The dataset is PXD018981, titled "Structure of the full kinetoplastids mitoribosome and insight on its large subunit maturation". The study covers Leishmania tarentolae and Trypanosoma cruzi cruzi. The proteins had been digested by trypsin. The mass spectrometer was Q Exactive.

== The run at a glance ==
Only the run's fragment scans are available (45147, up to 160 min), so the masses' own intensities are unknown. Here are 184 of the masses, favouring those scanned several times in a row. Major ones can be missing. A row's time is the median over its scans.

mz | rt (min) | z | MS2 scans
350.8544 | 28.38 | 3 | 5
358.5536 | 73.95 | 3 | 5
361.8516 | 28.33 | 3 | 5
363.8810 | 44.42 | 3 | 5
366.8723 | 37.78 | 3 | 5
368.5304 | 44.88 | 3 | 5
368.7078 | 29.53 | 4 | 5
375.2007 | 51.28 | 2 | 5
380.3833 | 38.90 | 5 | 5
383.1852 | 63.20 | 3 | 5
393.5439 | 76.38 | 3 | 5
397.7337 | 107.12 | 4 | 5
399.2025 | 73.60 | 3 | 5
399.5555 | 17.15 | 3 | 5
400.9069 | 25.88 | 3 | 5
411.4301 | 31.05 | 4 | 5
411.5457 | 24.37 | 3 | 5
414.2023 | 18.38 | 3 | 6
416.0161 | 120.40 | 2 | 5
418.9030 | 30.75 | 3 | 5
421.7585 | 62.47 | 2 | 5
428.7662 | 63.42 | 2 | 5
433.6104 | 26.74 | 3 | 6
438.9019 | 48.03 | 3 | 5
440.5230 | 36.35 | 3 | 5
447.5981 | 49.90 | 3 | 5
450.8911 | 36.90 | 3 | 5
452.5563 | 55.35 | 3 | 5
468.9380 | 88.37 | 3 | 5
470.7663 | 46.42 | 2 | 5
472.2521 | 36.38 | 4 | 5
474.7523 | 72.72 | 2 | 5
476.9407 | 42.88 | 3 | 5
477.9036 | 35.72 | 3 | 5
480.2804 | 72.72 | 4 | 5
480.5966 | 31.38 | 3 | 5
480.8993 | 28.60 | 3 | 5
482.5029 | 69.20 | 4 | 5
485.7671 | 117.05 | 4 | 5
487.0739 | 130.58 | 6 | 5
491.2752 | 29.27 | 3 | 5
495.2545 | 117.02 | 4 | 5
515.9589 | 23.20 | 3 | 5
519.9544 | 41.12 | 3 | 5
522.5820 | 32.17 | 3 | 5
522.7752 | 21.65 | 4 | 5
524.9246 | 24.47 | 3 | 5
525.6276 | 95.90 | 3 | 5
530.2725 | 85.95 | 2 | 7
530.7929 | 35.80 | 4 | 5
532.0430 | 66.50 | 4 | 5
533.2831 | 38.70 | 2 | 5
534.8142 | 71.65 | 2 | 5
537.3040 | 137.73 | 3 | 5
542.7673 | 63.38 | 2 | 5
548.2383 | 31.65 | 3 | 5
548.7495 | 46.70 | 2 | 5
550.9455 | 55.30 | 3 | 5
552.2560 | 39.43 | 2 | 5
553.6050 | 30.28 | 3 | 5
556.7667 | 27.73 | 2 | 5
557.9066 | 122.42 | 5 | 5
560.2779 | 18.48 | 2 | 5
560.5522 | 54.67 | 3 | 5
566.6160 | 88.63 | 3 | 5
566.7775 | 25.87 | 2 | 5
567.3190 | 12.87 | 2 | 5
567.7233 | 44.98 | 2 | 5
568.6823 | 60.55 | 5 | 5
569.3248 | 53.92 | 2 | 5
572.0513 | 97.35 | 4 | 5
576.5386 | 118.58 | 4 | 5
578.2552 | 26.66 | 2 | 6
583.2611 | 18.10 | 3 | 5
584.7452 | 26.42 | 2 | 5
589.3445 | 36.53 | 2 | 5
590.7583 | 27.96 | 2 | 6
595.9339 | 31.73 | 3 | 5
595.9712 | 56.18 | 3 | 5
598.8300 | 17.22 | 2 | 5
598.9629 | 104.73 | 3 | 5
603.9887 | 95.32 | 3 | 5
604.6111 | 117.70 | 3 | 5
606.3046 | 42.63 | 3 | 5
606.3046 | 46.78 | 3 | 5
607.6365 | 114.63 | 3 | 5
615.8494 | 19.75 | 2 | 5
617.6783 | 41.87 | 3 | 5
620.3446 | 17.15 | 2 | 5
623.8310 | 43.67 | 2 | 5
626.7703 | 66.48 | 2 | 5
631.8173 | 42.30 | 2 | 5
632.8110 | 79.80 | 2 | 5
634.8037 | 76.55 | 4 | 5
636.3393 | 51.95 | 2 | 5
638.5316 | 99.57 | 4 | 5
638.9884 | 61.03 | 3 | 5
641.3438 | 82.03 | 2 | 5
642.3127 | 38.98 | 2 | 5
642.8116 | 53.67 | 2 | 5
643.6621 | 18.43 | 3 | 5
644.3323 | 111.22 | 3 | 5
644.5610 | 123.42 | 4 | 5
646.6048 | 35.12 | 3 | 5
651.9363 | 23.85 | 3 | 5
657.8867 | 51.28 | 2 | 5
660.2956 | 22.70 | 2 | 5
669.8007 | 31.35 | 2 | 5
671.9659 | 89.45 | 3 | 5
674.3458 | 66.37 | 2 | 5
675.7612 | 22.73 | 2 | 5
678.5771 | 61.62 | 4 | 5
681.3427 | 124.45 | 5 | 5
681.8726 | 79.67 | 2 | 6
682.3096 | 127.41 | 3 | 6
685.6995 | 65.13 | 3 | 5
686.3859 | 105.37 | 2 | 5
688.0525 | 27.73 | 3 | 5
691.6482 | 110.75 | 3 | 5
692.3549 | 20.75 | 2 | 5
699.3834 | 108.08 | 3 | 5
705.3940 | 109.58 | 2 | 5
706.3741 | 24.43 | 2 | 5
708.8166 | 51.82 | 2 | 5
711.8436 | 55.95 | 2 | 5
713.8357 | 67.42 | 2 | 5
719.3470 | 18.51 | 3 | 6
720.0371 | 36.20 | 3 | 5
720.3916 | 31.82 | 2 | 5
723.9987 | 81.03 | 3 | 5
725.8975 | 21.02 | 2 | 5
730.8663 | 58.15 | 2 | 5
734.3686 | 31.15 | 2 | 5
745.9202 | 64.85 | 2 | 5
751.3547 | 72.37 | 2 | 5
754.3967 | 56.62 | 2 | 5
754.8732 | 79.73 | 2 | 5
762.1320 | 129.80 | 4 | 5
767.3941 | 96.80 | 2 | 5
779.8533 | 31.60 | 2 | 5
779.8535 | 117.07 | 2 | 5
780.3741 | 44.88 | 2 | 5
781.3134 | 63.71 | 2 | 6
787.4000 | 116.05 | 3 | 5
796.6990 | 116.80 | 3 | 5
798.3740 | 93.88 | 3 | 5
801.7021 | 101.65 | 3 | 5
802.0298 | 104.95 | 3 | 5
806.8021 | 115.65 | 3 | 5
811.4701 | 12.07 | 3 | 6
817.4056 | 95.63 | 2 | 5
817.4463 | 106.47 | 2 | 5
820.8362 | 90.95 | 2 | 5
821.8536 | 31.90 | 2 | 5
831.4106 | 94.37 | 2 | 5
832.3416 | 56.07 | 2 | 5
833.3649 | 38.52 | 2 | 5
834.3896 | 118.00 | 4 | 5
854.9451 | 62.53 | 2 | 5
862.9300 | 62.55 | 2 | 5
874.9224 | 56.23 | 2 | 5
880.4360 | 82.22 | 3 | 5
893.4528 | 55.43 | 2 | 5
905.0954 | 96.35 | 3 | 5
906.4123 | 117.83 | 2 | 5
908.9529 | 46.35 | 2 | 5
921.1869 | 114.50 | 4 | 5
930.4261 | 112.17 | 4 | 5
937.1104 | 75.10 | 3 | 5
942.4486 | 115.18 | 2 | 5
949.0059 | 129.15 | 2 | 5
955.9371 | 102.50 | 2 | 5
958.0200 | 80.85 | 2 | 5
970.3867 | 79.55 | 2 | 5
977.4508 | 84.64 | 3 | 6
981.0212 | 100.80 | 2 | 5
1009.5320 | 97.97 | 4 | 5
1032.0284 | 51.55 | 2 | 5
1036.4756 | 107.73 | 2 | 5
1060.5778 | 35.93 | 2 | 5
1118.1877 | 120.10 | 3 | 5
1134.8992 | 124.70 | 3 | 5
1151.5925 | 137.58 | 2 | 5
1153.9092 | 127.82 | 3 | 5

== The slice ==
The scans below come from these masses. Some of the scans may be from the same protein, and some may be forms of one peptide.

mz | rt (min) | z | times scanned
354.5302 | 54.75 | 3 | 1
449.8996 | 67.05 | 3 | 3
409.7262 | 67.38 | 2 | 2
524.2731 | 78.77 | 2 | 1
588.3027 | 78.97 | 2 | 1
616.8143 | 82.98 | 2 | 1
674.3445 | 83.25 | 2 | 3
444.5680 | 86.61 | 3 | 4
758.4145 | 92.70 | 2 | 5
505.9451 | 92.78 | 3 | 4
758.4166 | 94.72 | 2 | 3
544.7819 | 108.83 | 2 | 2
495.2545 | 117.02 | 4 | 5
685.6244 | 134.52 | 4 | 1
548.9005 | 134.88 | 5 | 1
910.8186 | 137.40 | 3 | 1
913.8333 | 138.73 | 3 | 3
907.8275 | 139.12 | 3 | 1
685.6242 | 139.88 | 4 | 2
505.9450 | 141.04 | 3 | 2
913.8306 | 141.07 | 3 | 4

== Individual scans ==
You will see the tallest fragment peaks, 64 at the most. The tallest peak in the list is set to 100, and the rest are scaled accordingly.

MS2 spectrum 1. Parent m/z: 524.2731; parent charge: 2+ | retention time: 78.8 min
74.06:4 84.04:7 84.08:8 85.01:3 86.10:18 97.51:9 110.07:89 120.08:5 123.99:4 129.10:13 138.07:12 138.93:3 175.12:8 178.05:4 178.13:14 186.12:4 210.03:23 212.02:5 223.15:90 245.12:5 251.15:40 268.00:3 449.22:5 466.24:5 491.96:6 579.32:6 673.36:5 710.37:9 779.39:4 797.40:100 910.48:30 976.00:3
Leading candidate: HISMIGFSR (prob. 0.99)
Source protein: Pyruvate dehydrogenase E1 component subunit beta (C3747_20g79, A0A2V2XA32, Trypanosoma cruzi)
Fragment matches:
ion	m/z
L/I immonium	86.10
H immonium	110.07
F immonium	120.08
y1	175.12
a2	223.15
y2-NH3	245.12
b2	251.15
y4-NH3	449.22
y4	466.24
y5	579.32
y6	710.37
y7-H2O	779.39
y7	797.40
y8	910.48

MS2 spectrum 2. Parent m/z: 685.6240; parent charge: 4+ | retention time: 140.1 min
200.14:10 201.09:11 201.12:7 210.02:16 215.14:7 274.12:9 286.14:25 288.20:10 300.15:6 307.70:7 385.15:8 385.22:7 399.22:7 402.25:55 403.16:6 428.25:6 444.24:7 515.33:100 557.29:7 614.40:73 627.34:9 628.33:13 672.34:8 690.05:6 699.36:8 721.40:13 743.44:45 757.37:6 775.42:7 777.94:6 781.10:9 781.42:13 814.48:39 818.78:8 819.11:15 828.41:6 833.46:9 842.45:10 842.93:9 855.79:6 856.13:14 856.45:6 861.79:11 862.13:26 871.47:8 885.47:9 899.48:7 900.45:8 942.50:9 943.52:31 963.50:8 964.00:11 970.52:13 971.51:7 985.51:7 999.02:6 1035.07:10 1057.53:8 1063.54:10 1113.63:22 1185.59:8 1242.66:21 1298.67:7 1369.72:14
Leading candidate: GVELC(cam)LKAADQLAKEGIEAEVINLR (prob. 0.99)
Source protein: Pyruvate dehydrogenase E1 component subunit beta (C3747_20g79, A0A2V2XA32, Trypanosoma cruzi)
Fragment matches:
ion	m/z
int. KA	200.14
int. EA	201.09
int. LC(cam)	274.12
b3	286.14
y2	288.20
int. EGI	300.15
y5++	307.70
int. ELC(cam)-H2O	385.15
y3-NH3	385.22
b4	399.22
y3	402.25
int. ELC(cam)	403.16
int. KEGI	428.25
y4	515.33
y5	614.40
b6	672.34
y19+++	690.05
y13++	721.40
y6	743.44
y14++	777.94
y21+++	781.10
y7	814.48
y22+++	818.78
y22+++ 13C	819.11
y15-NH3++	833.46
b16++	842.45
b24+++	855.79
b24+++ 13C	856.13
y23+++	861.79
y23+++ 13C	862.13
b8	871.47
y16++	899.48
b9	942.50
y8	943.52
b18++	963.50
b18++ 13C	964.00
y18++	970.52
b19++	999.02
b10	1057.53
b20++	1063.54
y10	1113.63
b11	1185.59
y11	1242.66
b12	1298.67
b13	1369.72

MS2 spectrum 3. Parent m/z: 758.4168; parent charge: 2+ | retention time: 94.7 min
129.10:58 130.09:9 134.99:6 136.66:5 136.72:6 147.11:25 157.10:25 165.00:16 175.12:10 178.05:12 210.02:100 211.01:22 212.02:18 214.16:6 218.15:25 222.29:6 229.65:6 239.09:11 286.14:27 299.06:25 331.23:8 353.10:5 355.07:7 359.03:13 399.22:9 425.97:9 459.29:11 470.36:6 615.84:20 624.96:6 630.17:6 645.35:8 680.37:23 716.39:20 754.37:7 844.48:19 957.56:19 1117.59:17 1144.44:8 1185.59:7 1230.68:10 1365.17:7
Compared with scan 2, the neutral mass is about 1223.65 Da lighter. The peaks in common include scan 2's b3, b4 and b11.
Leading candidate: GVELC(cam)LKAADQLAK (prob. 0.99)
Source protein: Pyruvate dehydrogenase E1 component subunit beta (C3747_20g79, A0A2V2XA32, Trypanosoma cruzi)
Fragment matches:
ion	m/z
a2	129.10
y1-NH3	130.09
y1	147.11
b2	157.10
y2	218.15
b3	286.14
y3	331.23
b4	399.22
y4	459.29
y11++	615.84
y6	645.35
y12++	680.37
y7	716.39
y8	844.48
y9	957.56
y10	1117.59
b11	1185.59
y11	1230.68

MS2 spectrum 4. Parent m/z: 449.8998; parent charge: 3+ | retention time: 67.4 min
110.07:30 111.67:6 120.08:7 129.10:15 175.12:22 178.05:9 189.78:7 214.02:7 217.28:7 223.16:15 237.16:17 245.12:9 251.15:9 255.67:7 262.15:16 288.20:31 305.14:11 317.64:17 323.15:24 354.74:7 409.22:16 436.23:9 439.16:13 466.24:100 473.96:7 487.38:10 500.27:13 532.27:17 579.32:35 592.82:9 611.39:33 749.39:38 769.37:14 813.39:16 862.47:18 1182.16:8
Against scan 1, this peptide measures about 300.15 Da heavier. Recurring here: that scan's y1, y4 and y5.
Leading candidate: VGQHISM(ox)IGFSR (prob. 0.99)
Source protein: Pyruvate dehydrogenase E1 component subunit beta (C3747_20g79, A0A2V2XA32, Trypanosoma cruzi)
Fragment matches:
ion	m/z
H immonium	110.07
F immonium	120.08
a2	129.10
y1	175.12
int. HI-CO	223.16
y2-NH3	245.12
int. HI	251.15
y2	262.15
int. GQH	323.15
y3	409.22
int. GQHI	436.23
y4	466.24
y9-CH4SO++	500.27
y9++	532.27
y5	579.32
y7-CH4SO	749.39
b7	769.37
y7	813.39
y8-CH4SO	862.47

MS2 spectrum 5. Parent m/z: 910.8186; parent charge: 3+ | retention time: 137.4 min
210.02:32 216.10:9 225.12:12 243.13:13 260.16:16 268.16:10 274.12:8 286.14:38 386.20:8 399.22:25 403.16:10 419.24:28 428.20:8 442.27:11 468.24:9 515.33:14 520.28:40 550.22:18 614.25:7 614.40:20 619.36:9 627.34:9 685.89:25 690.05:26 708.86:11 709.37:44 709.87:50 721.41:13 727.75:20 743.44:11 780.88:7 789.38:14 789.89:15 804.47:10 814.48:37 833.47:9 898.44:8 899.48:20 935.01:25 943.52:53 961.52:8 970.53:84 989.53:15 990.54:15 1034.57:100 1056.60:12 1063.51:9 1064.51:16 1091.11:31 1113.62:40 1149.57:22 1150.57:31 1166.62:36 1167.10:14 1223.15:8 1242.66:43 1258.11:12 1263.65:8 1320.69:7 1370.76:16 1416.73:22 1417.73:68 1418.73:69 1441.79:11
Relative to scan 2, this peptide measures about 9.03 Da lighter. Shared peaks include that scan's y6, y7, y8, y10, y11, y13++, y16++ and y18++.
Leading candidate: GVELC(triox)LKAADQLAKEGIEAEVINLR (prob. 0.90)
Source protein: Pyruvate dehydrogenase E1 component subunit beta (C3747_20g79, A0A2V2XA32, Trypanosoma cruzi)
Fragment matches:
ion	m/z
int. EL-H2O	225.12
int. EL	243.13
b3	286.14
int. KAAD	386.20
b4	399.22
int. LAKE	442.27
y4	515.33
y9-NH3++	520.28
b5	550.22
y5	614.40
y12++	685.89
y13++	721.41
y6	743.44
y7	814.48
y15-NH3++	833.47
y16++	899.48
y17++	935.01
y8	943.52
y18-H2O++	961.52
y18++	970.53
y19++	1034.57
y9	1056.60
y20++	1091.11
y10	1113.62
y21++	1166.62
y22++	1223.15
y11	1242.66
y12	1370.76
y13	1441.79

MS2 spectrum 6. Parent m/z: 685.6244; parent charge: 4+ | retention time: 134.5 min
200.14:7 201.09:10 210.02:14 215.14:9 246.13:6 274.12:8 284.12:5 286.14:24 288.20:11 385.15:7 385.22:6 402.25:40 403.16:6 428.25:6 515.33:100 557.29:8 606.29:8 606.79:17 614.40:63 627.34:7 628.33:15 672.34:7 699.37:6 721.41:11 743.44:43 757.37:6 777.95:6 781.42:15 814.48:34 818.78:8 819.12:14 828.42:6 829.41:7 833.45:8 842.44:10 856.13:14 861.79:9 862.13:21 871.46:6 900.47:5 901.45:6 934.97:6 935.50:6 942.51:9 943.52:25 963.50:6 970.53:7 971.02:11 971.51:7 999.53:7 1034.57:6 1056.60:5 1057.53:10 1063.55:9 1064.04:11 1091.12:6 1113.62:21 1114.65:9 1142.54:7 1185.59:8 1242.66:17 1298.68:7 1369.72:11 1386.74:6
The same precursor as scan 2, but 6 min earlier. The peaks in common include that scan's y8, y10, y11, y13++, y14++, y18++, y22+++ and y23+++.
Leading candidate: GVELC(cam)LKAADQLAKEGIEAEVINLR (prob. 0.99)
Source protein: Pyruvate dehydrogenase E1 component subunit beta (C3747_20g79, A0A2V2XA32, Trypanosoma cruzi)
Fragment matches:
ion	m/z
int. KA	200.14
int. EA	201.09
int. LC(cam)-CO	246.13
int. LC(cam)	274.12
b3	286.14
y2	288.20
int. ELC(cam)-H2O	385.15
y3-NH3	385.22
y3	402.25
int. ELC(cam)	403.16
int. KEGI	428.25
y4	515.33
y5	614.40
b6	672.34
y13++	721.41
y6	743.44
y14++	777.95
y7	814.48
y22+++	818.78
y22+++ 13C	819.12
y15-NH3++	833.45
b16++	842.44
y23+++	861.79
y23+++ 13C	862.13
b8	871.46
b9	942.51
y8	943.52
b18++	963.50
y18++	970.53
y19++	1034.57
y9	1056.60
b10	1057.53
b20++	1063.55
y20++	1091.12
y10	1113.62
b11	1185.59
y11	1242.66
b12	1298.68
b13	1369.72

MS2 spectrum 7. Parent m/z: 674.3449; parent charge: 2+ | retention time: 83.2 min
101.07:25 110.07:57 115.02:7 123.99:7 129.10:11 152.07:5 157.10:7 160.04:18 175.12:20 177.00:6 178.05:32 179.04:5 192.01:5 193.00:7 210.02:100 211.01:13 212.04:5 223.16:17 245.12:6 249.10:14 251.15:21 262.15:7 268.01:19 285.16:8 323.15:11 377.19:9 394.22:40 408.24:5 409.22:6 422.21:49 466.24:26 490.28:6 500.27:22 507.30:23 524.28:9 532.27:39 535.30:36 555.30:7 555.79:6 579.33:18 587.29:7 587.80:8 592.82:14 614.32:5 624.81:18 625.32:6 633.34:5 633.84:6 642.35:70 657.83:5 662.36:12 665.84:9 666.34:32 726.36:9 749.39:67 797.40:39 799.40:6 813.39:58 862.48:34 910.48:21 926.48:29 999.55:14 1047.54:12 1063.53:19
The same neutral mass as scan 4, at another charge, but 16 min later. The peaks in common include scan 4's y1, y2, y3, y4, y5, y7 and y9++.
Leading candidate: VGQHISM(ox)IGFSR (prob. 0.99)
Source protein: Pyruvate dehydrogenase E1 component subunit beta (C3747_20g79, A0A2V2XA32, Trypanosoma cruzi)
Fragment matches:
ion	m/z
Q immonium	101.07
H immonium	110.07
a2	129.10
b2	157.10
y1	175.12
y2-NH3	245.12
y2	262.15
b3	285.16
int. GQH	323.15
a4	394.22
y3	409.22
b4	422.21
y4	466.24
y9-CH4SO++	500.27
a5	507.30
y9++	532.27
b5	535.30
y5	579.33
b11++	587.29
b11++ 13C	587.80
y11-CH4SO++	592.82
y11++	624.81
precursor-CH4SO++	642.35
y6-CH4SO	662.36
precursor-NH3++	665.84
y6	726.36
y7-CH4SO	749.39
y7	813.39
y8-CH4SO	862.48
y8	926.48
y9	1063.53

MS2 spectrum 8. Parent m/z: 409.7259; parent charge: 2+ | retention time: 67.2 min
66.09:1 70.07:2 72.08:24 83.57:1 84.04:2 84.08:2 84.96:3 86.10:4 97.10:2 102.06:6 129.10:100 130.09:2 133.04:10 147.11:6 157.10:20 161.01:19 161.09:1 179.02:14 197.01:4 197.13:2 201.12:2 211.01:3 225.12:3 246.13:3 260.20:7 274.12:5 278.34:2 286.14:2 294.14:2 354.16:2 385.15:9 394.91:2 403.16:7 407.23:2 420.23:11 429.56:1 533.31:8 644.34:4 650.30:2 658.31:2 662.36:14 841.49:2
Compared with scan 3, this peptide measures about 697.38 Da lighter. Recurring here: scan 3's b2, b3 and y1.
Leading candidate: GVELC(cam)LK (prob. 0.98)
Source protein: Pyruvate dehydrogenase E1 component subunit beta (C3747_20g79, A0A2V2XA32, Trypanosoma cruzi)
Fragment matches:
ion	m/z
V immonium	72.08
E-H2O immonium	84.04
K-NH3 immonium	84.08
L/I immonium	86.10
E immonium	102.06
a2	129.10
y1-NH3	130.09
C(cam) immonium	133.04
y1	147.11
b2	157.10
int. LC(cam)-CO	246.13
y2	260.20
int. LC(cam)	274.12
b3	286.14
int. ELC(cam)-H2O	385.15
int. ELC(cam)	403.16
y3	420.23
y4	533.31
y5-H2O	644.34
y5	662.36

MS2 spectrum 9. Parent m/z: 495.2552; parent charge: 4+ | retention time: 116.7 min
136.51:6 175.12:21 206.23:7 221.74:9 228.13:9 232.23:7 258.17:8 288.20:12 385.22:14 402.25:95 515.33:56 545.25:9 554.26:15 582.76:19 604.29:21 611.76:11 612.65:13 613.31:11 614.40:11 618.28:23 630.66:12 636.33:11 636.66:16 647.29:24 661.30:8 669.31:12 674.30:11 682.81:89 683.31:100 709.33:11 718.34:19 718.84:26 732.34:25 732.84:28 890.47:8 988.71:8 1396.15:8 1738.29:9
Against scan 2, this peptide measures about 761.48 Da lighter. The peaks in common include that scan's y2, y3, y4 and y5. Moved by the same mass, divided by the ion's charge: scan 2's b18++ to 582.76 (b11++ here), b19++ to 618.28 (b12++ here), b20++ to 682.81 (b13++ here).
Leading candidate: AADQLAKEGIEAEVINLR and a potassium ion in place of a proton (+37.956 Da), position not fixed by the fragments (prob. 0.90)
Source protein: Pyruvate dehydrogenase E1 component subunit beta (C3747_20g79, A0A2V2XA32, Trypanosoma cruzi)
Fragment matches:
ion	m/z
y1	175.12
int. IN	228.13
y4++	258.17
y2	288.20
y3-NH3	385.22
y3	402.25
y4	515.33
b11++	582.76
y16+++	612.65
y5	614.40
b12++	618.28
y17+++	636.33
y17+++ 13C	636.66
b13-NH3++	674.30
b13++	682.81
b13++ 13C	683.31
b14++	732.34
b14++ 13C	732.84

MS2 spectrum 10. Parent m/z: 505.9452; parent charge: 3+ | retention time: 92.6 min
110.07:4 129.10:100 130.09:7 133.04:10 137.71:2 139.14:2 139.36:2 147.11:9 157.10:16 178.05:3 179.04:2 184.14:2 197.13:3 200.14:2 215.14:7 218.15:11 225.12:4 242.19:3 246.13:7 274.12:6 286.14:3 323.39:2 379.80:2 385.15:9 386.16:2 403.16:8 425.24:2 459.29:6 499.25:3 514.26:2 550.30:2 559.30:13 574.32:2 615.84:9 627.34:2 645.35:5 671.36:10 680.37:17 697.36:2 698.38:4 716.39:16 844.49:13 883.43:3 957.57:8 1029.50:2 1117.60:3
The same neutral mass as scan 3, in a different charge state, but 2 min earlier. Shared peaks include scan 3's y4, y6, y7, y8, y9, y10, y11++ and y12++.
Leading candidate: GVELC(cam)LKAADQLAK (prob. 0.99)
Source protein: Pyruvate dehydrogenase E1 component subunit beta (C3747_20g79, A0A2V2XA32, Trypanosoma cruzi)
Fragment matches:
ion	m/z
a2	129.10
y1-NH3	130.09
C(cam) immonium	133.04
y1	147.11
b2	157.10
y2-H2O	200.14
y2	218.15
int. LK	242.19
int. LC(cam)-CO	246.13
int. LC(cam)	274.12
b3	286.14
int. ELC(cam)-H2O	385.15
int. AADQ	386.16
int. ELC(cam)	403.16
y4	459.29
y10-H2O++	550.30
y10++	559.30
y5	574.32
y11++	615.84
y6-H2O	627.34
y6	645.35
y12-H2O++	671.36
y12++	680.37
y7-H2O	698.38
y7	716.39
y8	844.49
y9	957.57
y10	1117.60

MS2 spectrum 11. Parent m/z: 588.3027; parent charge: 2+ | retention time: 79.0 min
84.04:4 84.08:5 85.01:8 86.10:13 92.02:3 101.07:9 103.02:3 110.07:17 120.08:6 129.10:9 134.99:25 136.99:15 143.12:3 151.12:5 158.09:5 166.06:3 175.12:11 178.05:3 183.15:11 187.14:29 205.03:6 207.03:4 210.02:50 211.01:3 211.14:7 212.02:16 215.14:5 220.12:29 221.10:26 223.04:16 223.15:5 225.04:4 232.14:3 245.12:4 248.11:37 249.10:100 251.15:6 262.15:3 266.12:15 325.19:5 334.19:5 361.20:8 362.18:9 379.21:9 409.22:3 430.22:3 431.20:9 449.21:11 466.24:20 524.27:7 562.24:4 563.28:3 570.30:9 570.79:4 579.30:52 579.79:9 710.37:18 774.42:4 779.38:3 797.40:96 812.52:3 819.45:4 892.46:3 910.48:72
Compared with scan 1, this peptide measures about 128.06 Da heavier. The peaks in common include scan 1's y1, y7 and y8. Shifted by that mass: that scan's b2 to 379.21 (b3 here).
Leading candidate: QHISMIGFSR (prob. 0.99)
Source protein: Pyruvate dehydrogenase E1 component subunit beta (C3747_20g79, A0A2V2XA32, Trypanosoma cruzi)
Fragment matches:
ion	m/z
Q-NH3 immonium	84.04
L/I immonium	86.10
a1	101.07
H immonium	110.07
F immonium	120.08
y1-NH3	158.09
y1	175.12
int. HI-CO	223.15
y2-NH3	245.12
b2-H2O	248.11
b2-NH3	249.10
int. HI	251.15
y2	262.15
b2	266.12
b3-H2O	361.20
b3-NH3	362.18
b3	379.21
y3	409.22
b4-NH3	449.21
b4	466.24
y9++	524.27
precursor-H2O++	579.30
precursor-NH3++	579.79
b6	710.37
y7-H2O	779.38
y7	797.40
y8	910.48

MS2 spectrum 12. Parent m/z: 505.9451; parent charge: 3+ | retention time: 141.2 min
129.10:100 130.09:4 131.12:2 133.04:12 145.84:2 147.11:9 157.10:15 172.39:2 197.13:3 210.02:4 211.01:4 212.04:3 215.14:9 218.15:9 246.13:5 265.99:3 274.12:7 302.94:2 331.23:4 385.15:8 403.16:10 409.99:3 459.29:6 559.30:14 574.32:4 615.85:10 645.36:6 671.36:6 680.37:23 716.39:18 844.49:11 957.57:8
The same precursor as scan 10, but 49 min later. Recurring here: scan 10's y5, y6, y7, y8, y9, y10++, y11++ and y12++.
Leading candidate: GVELC(cam)LKAADQLAK (prob. 0.99)
Source protein: Pyruvate dehydrogenase E1 component subunit beta (C3747_20g79, A0A2V2XA32, Trypanosoma cruzi)
Fragment matches:
ion	m/z
a2	129.10
y1-NH3	130.09
C(cam) immonium	133.04
y1	147.11
b2	157.10
y2	218.15
int. LC(cam)-CO	246.13
int. LC(cam)	274.12
y3	331.23
int. ELC(cam)-H2O	385.15
int. ELC(cam)	403.16
y4	459.29
y10++	559.30
y5	574.32
y11++	615.85
y6	645.36
y12-H2O++	671.36
y12++	680.37
y7	716.39
y8	844.49
y9	957.57

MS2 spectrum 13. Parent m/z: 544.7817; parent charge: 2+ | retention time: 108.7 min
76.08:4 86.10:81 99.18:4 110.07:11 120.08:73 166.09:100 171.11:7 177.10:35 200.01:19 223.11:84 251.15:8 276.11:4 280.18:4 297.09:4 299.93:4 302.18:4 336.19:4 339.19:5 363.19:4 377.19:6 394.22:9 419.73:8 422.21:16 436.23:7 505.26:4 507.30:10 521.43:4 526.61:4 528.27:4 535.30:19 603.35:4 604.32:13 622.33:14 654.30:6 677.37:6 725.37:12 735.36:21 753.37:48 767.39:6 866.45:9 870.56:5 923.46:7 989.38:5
Leading candidate: VGQHISMIGF (prob. 0.99)
Source protein: Pyruvate dehydrogenase E1 component subunit beta (C3747_20g79, A0A2V2XA32, Trypanosoma cruzi)
Fragment matches:
ion	m/z
L/I immonium	86.10
H immonium	110.07
F immonium	120.08
y1	166.09
int. IG	171.11
y2	223.11
int. HI	251.15
y3	336.19
b7++	377.19
a4	394.22
b4	422.21
int. GQHI	436.23
a5	507.30
b5	535.30
b6-H2O	604.32
b6	622.33
a7	725.37
b7-H2O	735.36
b7	753.37
b8	866.45

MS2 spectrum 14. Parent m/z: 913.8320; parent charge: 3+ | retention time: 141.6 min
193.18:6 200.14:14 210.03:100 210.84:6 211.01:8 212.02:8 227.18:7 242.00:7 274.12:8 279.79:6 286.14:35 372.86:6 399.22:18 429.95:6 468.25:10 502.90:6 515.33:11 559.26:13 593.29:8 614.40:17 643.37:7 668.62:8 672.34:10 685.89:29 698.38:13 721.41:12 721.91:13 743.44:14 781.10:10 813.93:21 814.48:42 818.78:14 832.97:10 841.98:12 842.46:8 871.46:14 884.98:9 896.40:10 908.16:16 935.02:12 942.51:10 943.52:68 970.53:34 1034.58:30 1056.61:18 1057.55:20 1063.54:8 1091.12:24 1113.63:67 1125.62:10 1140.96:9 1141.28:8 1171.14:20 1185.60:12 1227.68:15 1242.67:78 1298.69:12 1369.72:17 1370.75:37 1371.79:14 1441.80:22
The same neutral mass as scan 6, at another charge, but 7 min later. Recurring here: scan 6's y9, y10, y11, y13++, y18++, y19++, y20++ and y22+++.
Leading candidate: GVELC(cam)LKAADQLAKEGIEAEVINLR (prob. 0.99)
Source protein: Pyruvate dehydrogenase E1 component subunit beta (C3747_20g79, A0A2V2XA32, Trypanosoma cruzi)
Fragment matches:
ion	m/z
int. KA	200.14
int. LC(cam)	274.12
b3	286.14
b4	399.22
y4	515.33
b5	559.26
b11++	593.29
y5	614.40
b6	672.34
y12++	685.89
y13++	721.41
y13++ 13C	721.91
y6	743.44
b15++	813.93
y7	814.48
y22+++	818.78
y15-H2O++	832.97
y15++	841.98
b16++	842.46
b8	871.46
precursor-NH3+++	908.16
y17++	935.02
b9	942.51
y8	943.52
y18++	970.53
y19++	1034.58
y9	1056.61
b10	1057.55
b20++	1063.54
y20++	1091.12
y10	1113.63
y21++	1171.14
b11	1185.60
y22++	1227.68
y11	1242.67
b12	1298.69
b13	1369.72
y12	1370.75
y13	1441.80

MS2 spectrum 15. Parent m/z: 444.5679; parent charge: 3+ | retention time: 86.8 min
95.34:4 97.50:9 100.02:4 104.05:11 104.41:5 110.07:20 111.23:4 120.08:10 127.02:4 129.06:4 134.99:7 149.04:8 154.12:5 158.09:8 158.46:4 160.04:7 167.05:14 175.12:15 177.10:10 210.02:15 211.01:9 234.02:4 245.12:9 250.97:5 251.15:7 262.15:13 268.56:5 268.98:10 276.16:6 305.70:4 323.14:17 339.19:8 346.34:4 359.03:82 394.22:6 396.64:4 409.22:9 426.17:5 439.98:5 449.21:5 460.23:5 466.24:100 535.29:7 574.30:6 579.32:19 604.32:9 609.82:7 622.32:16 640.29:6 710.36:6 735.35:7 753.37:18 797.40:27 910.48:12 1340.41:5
Against scan 7, this peptide measures about 15.99 Da lighter. The peaks in common include scan 7's b5, y1, y2, y3, y4 and y5. Moved by the same mass: that scan's y6 to 710.36, y7 to 797.40, y8 to 910.48.
Leading candidate: VGQHISMIGFSR (prob. 0.99)
Source protein: Pyruvate dehydrogenase E1 component subunit beta (C3747_20g79, A0A2V2XA32, Trypanosoma cruzi)
Fragment matches:
ion	m/z
M immonium	104.05
H immonium	110.07
F immonium	120.08
y1-NH3	158.09
y1	175.12
y2-NH3	245.12
int. HI	251.15
y2	262.15
int. GQH	323.14
y3	409.22
y4-NH3	449.21
y4	466.24
b5	535.29
y5	579.32
b6-H2O	604.32
b6	622.32
y6	710.36
b7-H2O	735.35
b7	753.37
y7	797.40
y8	910.48

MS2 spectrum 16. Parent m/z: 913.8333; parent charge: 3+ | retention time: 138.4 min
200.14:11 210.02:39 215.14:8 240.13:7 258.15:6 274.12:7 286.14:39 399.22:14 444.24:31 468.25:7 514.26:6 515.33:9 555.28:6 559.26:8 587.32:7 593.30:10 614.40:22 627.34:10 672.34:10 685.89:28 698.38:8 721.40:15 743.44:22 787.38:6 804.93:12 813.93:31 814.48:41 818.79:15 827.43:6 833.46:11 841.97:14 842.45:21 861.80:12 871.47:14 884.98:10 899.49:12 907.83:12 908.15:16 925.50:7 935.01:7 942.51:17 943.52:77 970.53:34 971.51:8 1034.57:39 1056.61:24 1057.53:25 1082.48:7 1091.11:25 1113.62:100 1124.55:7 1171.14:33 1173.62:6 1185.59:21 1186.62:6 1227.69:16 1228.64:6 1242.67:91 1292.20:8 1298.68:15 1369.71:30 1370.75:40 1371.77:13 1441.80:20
The same precursor as scan 14, but 3 min earlier. Shared peaks include scan 14's y15++, y17++, y18++, y19++, y20++, y21++, y22++ and y22+++.
Leading candidate: GVELC(cam)LKAADQLAKEGIEAEVINLR (prob. 0.99)
Source protein: Pyruvate dehydrogenase E1 component subunit beta (C3747_20g79, A0A2V2XA32, Trypanosoma cruzi)
Fragment matches:
ion	m/z
int. KA	200.14
a3	258.15
int. LC(cam)	274.12
b3	286.14
b4	399.22
y4	515.33
b5	559.26
b11++	593.30
y5	614.40
b6	672.34
y12++	685.89
y13++	721.40
y6	743.44
b15-H2O++	804.93
b15++	813.93
y7	814.48
y22+++	818.79
y15-NH3++	833.46
y15++	841.97
b16++	842.45
y23+++	861.80
b8	871.47
y16++	899.49
precursor-H2O+++	907.83
precursor-NH3+++	908.15
y17++	935.01
b9	942.51
y8	943.52
y18++	970.53
y19++	1034.57
y9	1056.61
b10	1057.53
y20++	1091.11
y10	1113.62
y21++	1171.14
b11	1185.59
y22++	1227.69
y11	1242.67
y23++	1292.20
b12	1298.68
b13	1369.71
y12	1370.75
y13	1441.80

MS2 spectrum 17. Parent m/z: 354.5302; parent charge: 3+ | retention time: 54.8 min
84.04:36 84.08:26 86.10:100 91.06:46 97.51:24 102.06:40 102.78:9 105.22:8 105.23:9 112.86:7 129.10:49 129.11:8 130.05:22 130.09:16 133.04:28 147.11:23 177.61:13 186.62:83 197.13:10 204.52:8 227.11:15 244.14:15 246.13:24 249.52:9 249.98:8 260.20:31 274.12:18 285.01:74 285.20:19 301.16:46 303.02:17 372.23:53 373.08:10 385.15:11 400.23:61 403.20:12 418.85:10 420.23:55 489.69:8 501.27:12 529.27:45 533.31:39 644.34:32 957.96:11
Relative to scan 8, this peptide measures about 243.13 Da heavier. The peaks in common include that scan's y1, y2, y3 and y4. Shifted by that mass: scan 8's b2 to 400.23 (b4 here), b3 to 529.27 (b5 here).
Leading candidate: SRGVELC(cam)LK (prob. 0.99)
Source protein: Pyruvate dehydrogenase E1 component subunit beta (C3747_20g79, A0A2V2XA32, Trypanosoma cruzi)
Fragment matches:
ion	m/z
E-H2O immonium	84.04
K-NH3 immonium	84.08
L/I immonium	86.10
E immonium	102.06
y1-H2O	129.10
y1-NH3	130.09
C(cam) immonium	133.04
y1	147.11
b2-NH3	227.11
b2	244.14
int. LC(cam)-CO	246.13
y2	260.20
int. LC(cam)	274.12
b3	301.16
a4	372.23
b4	400.23
y3-NH3	403.20
y3	420.23
a5	501.27
b5	529.27
y4	533.31
y5-H2O	644.34

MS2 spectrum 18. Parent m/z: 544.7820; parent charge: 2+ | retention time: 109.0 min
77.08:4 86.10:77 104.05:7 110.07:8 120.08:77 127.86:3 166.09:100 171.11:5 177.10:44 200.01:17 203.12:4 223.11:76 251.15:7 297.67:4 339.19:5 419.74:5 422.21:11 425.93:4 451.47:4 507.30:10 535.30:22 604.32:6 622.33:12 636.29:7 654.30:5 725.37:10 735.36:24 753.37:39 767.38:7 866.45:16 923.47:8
The same precursor as scan 13 and at about the same time. Shared peaks include scan 13's b4, b5, b6, b7, b8, y1 and y2.
Leading candidate: VGQHISMIGF (prob. 0.99)
Source protein: Pyruvate dehydrogenase E1 component subunit beta (C3747_20g79, A0A2V2XA32, Trypanosoma cruzi)
Fragment matches:
ion	m/z
L/I immonium	86.10
M immonium	104.05
H immonium	110.07
F immonium	120.08
y1	166.09
int. IG	171.11
y2	223.11
int. HI	251.15
b4	422.21
a5	507.30
b5	535.30
b6-H2O	604.32
b6	622.33
a7	725.37
b7-H2O	735.36
b7	753.37
b8	866.45
b9	923.47

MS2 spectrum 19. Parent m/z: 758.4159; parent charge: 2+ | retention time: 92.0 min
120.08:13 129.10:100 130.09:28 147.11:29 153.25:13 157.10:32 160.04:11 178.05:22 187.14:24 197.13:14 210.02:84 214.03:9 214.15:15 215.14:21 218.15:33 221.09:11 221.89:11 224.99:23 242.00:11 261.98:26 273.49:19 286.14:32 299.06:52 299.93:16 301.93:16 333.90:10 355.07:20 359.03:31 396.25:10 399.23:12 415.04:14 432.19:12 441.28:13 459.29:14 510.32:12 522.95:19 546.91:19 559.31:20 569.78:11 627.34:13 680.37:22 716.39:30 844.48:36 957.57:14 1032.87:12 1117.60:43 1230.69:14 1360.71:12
Same precursor as scan 3, but 3 min earlier. Shared peaks include scan 3's y2, y4, y7, y8, y9, y10, y11 and y12++.
Leading candidate: GVELC(cam)LKAADQLAK (prob. 0.99)
Source protein: Pyruvate dehydrogenase E1 component subunit beta (C3747_20g79, A0A2V2XA32, Trypanosoma cruzi)
Fragment matches:
ion	m/z
a2	129.10
y1-NH3	130.09
y1	147.11
b2	157.10
y2	218.15
b3	286.14
b4	399.23
y4-H2O	441.28
y4	459.29
y10++	559.31
y6-H2O	627.34
y12++	680.37
y7	716.39
y8	844.48
y9	957.57
y10	1117.60
y11	1230.69

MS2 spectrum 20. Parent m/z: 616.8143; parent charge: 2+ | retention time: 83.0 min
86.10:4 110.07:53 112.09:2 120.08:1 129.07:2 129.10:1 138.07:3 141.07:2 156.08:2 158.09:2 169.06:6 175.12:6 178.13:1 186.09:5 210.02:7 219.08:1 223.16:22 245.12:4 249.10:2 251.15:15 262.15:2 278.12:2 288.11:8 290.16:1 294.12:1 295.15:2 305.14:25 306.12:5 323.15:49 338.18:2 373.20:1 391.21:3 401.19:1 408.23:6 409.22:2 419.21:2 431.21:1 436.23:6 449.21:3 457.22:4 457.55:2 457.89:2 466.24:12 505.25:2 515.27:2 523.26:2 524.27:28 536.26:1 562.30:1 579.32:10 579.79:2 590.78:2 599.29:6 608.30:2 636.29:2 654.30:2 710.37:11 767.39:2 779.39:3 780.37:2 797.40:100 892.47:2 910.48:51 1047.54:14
Relative to scan 11, the neutral mass is about 57.02 Da heavier. Shared peaks include scan 11's y1, y2, y3, y7, y8 and y9++. Moved by the same mass: that scan's b2 to 323.15 (b3 here), b3 to 436.23 (b4 here), b4 to 523.26 (b5 here), b6 to 767.39 (b7 here).
Leading candidate: GQHISMIGFSR (prob. 0.99)
Source protein: Pyruvate dehydrogenase E1 component subunit beta (C3747_20g79, A0A2V2XA32, Trypanosoma cruzi)
Fragment matches:
ion	m/z
L/I immonium	86.10
H immonium	110.07
R-NH3 immonium	112.09
F immonium	120.08
a2	158.09
b2-NH3	169.06
y1	175.12
b2	186.09
int. SM	219.08
int. HI-CO	223.16
y2-NH3	245.12
int. HI	251.15
y2	262.15
a3	295.15
b3-H2O	305.14
b3-NH3	306.12
b3	323.15
int. HIS	338.18
y3-H2O	391.21
a4	408.23
y3	409.22
b4-NH3	419.21
b4	436.23
y4-NH3	449.21
y4	466.24
b5-H2O	505.25
y9-H2O++	515.27
b5	523.26
y9++	524.27
y5-NH3	562.30
y5	579.32
y10-NH3++	579.79
precursor-NH3++	608.30
b6-H2O	636.29
b6	654.30
y6	710.37
b7	767.39
y7-H2O	779.39
y7-NH3	780.37
y7	797.40
y8-H2O	892.47
y8	910.48
y9	1047.54

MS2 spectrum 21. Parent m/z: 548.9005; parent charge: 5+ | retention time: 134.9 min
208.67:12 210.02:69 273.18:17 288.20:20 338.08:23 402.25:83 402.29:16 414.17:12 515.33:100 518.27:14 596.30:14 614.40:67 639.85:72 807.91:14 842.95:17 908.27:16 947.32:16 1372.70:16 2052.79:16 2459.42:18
Leading candidate: GVELC(cam)LKAADQLAKEGIEAEVINLR as its M+1 isotope (prob. 0.60) or something unlisted (prob. 0.40)
Source protein: Pyruvate dehydrogenase E1 component subunit beta (C3747_20g79, A0A2V2XA32, Trypanosoma cruzi), if the peptide is right
Fragment matches:
ion	m/z
y2	288.20
y3	402.25
y4	515.33
y5	614.40

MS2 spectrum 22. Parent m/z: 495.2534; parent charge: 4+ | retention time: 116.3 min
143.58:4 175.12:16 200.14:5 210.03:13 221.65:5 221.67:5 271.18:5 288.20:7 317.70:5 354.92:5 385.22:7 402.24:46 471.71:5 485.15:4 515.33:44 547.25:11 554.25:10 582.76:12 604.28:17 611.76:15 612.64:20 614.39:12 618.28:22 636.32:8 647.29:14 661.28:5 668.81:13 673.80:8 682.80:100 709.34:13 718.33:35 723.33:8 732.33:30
Same precursor as scan 9 and at about the same time. A modification may sit on another residue here, which would move the fragments between the two sites. The peaks in common include that scan's b14++, y1, y2, y3, y4, y5, y16+++ and y17+++.
Leading candidate: AADQLAKEGIEAEVINLR with a calcium ion in place of two protons (+37.947 Da); the site is not settled (prob. 0.90)
Source protein: Pyruvate dehydrogenase E1 component subunit beta (C3747_20g79, A0A2V2XA32, Trypanosoma cruzi)
Fragment matches:
ion	m/z
y1	175.12
int. AK	200.14
y2-NH3	271.18
y2	288.20
y3-NH3	385.22
y3	402.24
y4	515.33
b11++	582.76
y16+++	612.64
y5	614.39
b12++	618.28
y17+++	636.32
b13-H2O++	673.80
b13++	682.80
b14-H2O++	723.33
b14++	732.33

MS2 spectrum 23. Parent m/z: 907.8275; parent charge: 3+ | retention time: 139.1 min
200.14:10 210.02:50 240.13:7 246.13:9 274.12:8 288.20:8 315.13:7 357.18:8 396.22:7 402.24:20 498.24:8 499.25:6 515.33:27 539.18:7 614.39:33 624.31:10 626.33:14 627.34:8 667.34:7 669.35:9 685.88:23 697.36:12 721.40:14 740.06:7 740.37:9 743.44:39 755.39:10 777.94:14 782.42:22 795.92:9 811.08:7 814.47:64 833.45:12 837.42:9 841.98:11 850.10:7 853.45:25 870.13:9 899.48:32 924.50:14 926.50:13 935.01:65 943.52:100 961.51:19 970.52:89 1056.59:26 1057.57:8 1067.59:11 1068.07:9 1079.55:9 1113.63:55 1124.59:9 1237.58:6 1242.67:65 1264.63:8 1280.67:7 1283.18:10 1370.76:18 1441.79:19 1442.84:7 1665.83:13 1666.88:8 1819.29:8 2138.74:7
Leading candidate: GVE(-h2o)LC(cam)LKAADQLAKEGIEAEVINLR (prob. 0.40) or something unlisted (prob. 0.60)
Source protein: Pyruvate dehydrogenase E1 component subunit beta (C3747_20g79, A0A2V2XA32, Trypanosoma cruzi), if the peptide is right
Fragment matches:
ion	m/z
int. KA	200.14
a3	240.13
int. LC(cam)-CO	246.13
int. LC(cam)	274.12
y2	288.20
int. ADQ	315.13
int. DQL	357.18
y3	402.24
int. E(-h2o)LC(cam)L	498.24
y4	515.33
y5	614.39
y12++	685.88
y13++	721.40
y6	743.44
y14++	777.94
b7	782.42
b15-H2O++	795.92
y7	814.47
b16++	833.45
y15++	841.98
b8	853.45
y16++	899.48
b9	924.50
y8-NH3	926.50
y17++	935.01
y8	943.52
y18-H2O++	961.51
y18++	970.52
y9	1056.59
y10	1113.63
y11	1242.67
b12	1280.67
y23++	1283.18
y12	1370.76
y13	1441.79
b16	1665.83

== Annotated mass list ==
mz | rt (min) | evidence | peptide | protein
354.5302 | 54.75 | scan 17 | SRGVELC(cam)LK | Pyruvate dehydrogenase E1 component subunit beta (A0A2V2XA32)
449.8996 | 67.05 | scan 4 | VGQHISM(ox)IGFSR | Pyruvate dehydrogenase E1 component subunit beta (A0A2V2XA32)
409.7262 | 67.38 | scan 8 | GVELC(cam)LK | Pyruvate dehydrogenase E1 component subunit beta (A0A2V2XA32)
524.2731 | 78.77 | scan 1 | HISMIGFSR | Pyruvate dehydrogenase E1 component subunit beta (A0A2V2XA32)
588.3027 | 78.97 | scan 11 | QHISMIGFSR | Pyruvate dehydrogenase E1 component subunit beta (A0A2V2XA32)
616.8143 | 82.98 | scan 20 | GQHISMIGFSR | Pyruvate dehydrogenase E1 component subunit beta (A0A2V2XA32)
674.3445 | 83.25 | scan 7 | VGQHISM(ox)IGFSR | Pyruvate dehydrogenase E1 component subunit beta (A0A2V2XA32)
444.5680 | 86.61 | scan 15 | VGQHISMIGFSR | Pyruvate dehydrogenase E1 component subunit beta (A0A2V2XA32)
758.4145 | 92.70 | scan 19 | GVELC(cam)LKAADQLAK | Pyruvate dehydrogenase E1 component subunit beta (A0A2V2XA32)
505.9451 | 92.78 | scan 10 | GVELC(cam)LKAADQLAK | Pyruvate dehydrogenase E1 component subunit beta (A0A2V2XA32)
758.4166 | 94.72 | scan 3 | GVELC(cam)LKAADQLAK | Pyruvate dehydrogenase E1 component subunit beta (A0A2V2XA32)
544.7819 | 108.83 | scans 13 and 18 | VGQHISMIGF | Pyruvate dehydrogenase E1 component subunit beta (A0A2V2XA32)
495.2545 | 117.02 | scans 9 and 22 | AADQLAKEGIEAEVINLR with a calcium ion in place of two protons (+37.947 Da); the site is not settled | Pyruvate dehydrogenase E1 component subunit beta (A0A2V2XA32)
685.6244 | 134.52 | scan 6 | GVELC(cam)LKAADQLAKEGIEAEVINLR | Pyruvate dehydrogenase E1 component subunit beta (A0A2V2XA32)
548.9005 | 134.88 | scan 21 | GVELC(cam)LKAADQLAKEGIEAEVINLR as its M+1 isotope (uncertain) | Pyruvate dehydrogenase E1 component subunit beta (A0A2V2XA32), if the peptide is right
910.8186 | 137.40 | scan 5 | GVELC(triox)LKAADQLAKEGIEAEVINLR | Pyruvate dehydrogenase E1 component subunit beta (A0A2V2XA32)
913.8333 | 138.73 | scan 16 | GVELC(cam)LKAADQLAKEGIEAEVINLR | Pyruvate dehydrogenase E1 component subunit beta (A0A2V2XA32)
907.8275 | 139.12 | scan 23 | GVE(-h2o)LC(cam)LKAADQLAKEGIEAEVINLR (only a guess) | Pyruvate dehydrogenase E1 component subunit beta (A0A2V2XA32), if the peptide is right
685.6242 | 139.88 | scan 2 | GVELC(cam)LKAADQLAKEGIEAEVINLR | Pyruvate dehydrogenase E1 component subunit beta (A0A2V2XA32)
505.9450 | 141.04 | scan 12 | GVELC(cam)LKAADQLAK | Pyruvate dehydrogenase E1 component subunit beta (A0A2V2XA32)
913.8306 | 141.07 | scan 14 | GVELC(cam)LKAADQLAKEGIEAEVINLR | Pyruvate dehydrogenase E1 component subunit beta (A0A2V2XA32)

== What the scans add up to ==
- Scans 1, 2, 3, 4, 5, 6, 7, 8, 9, 10, 11, 12, 13, 14, 15, 16, 17, 18, 19, 20 and 22: 10 peptides of Pyruvate dehydrogenase E1 component subunit beta (C3747_20g79, A0A2V2XA32, Trypanosoma cruzi). These scans cover residues 222-258 of its 347 residues. Scans 21 and 23 may belong here too.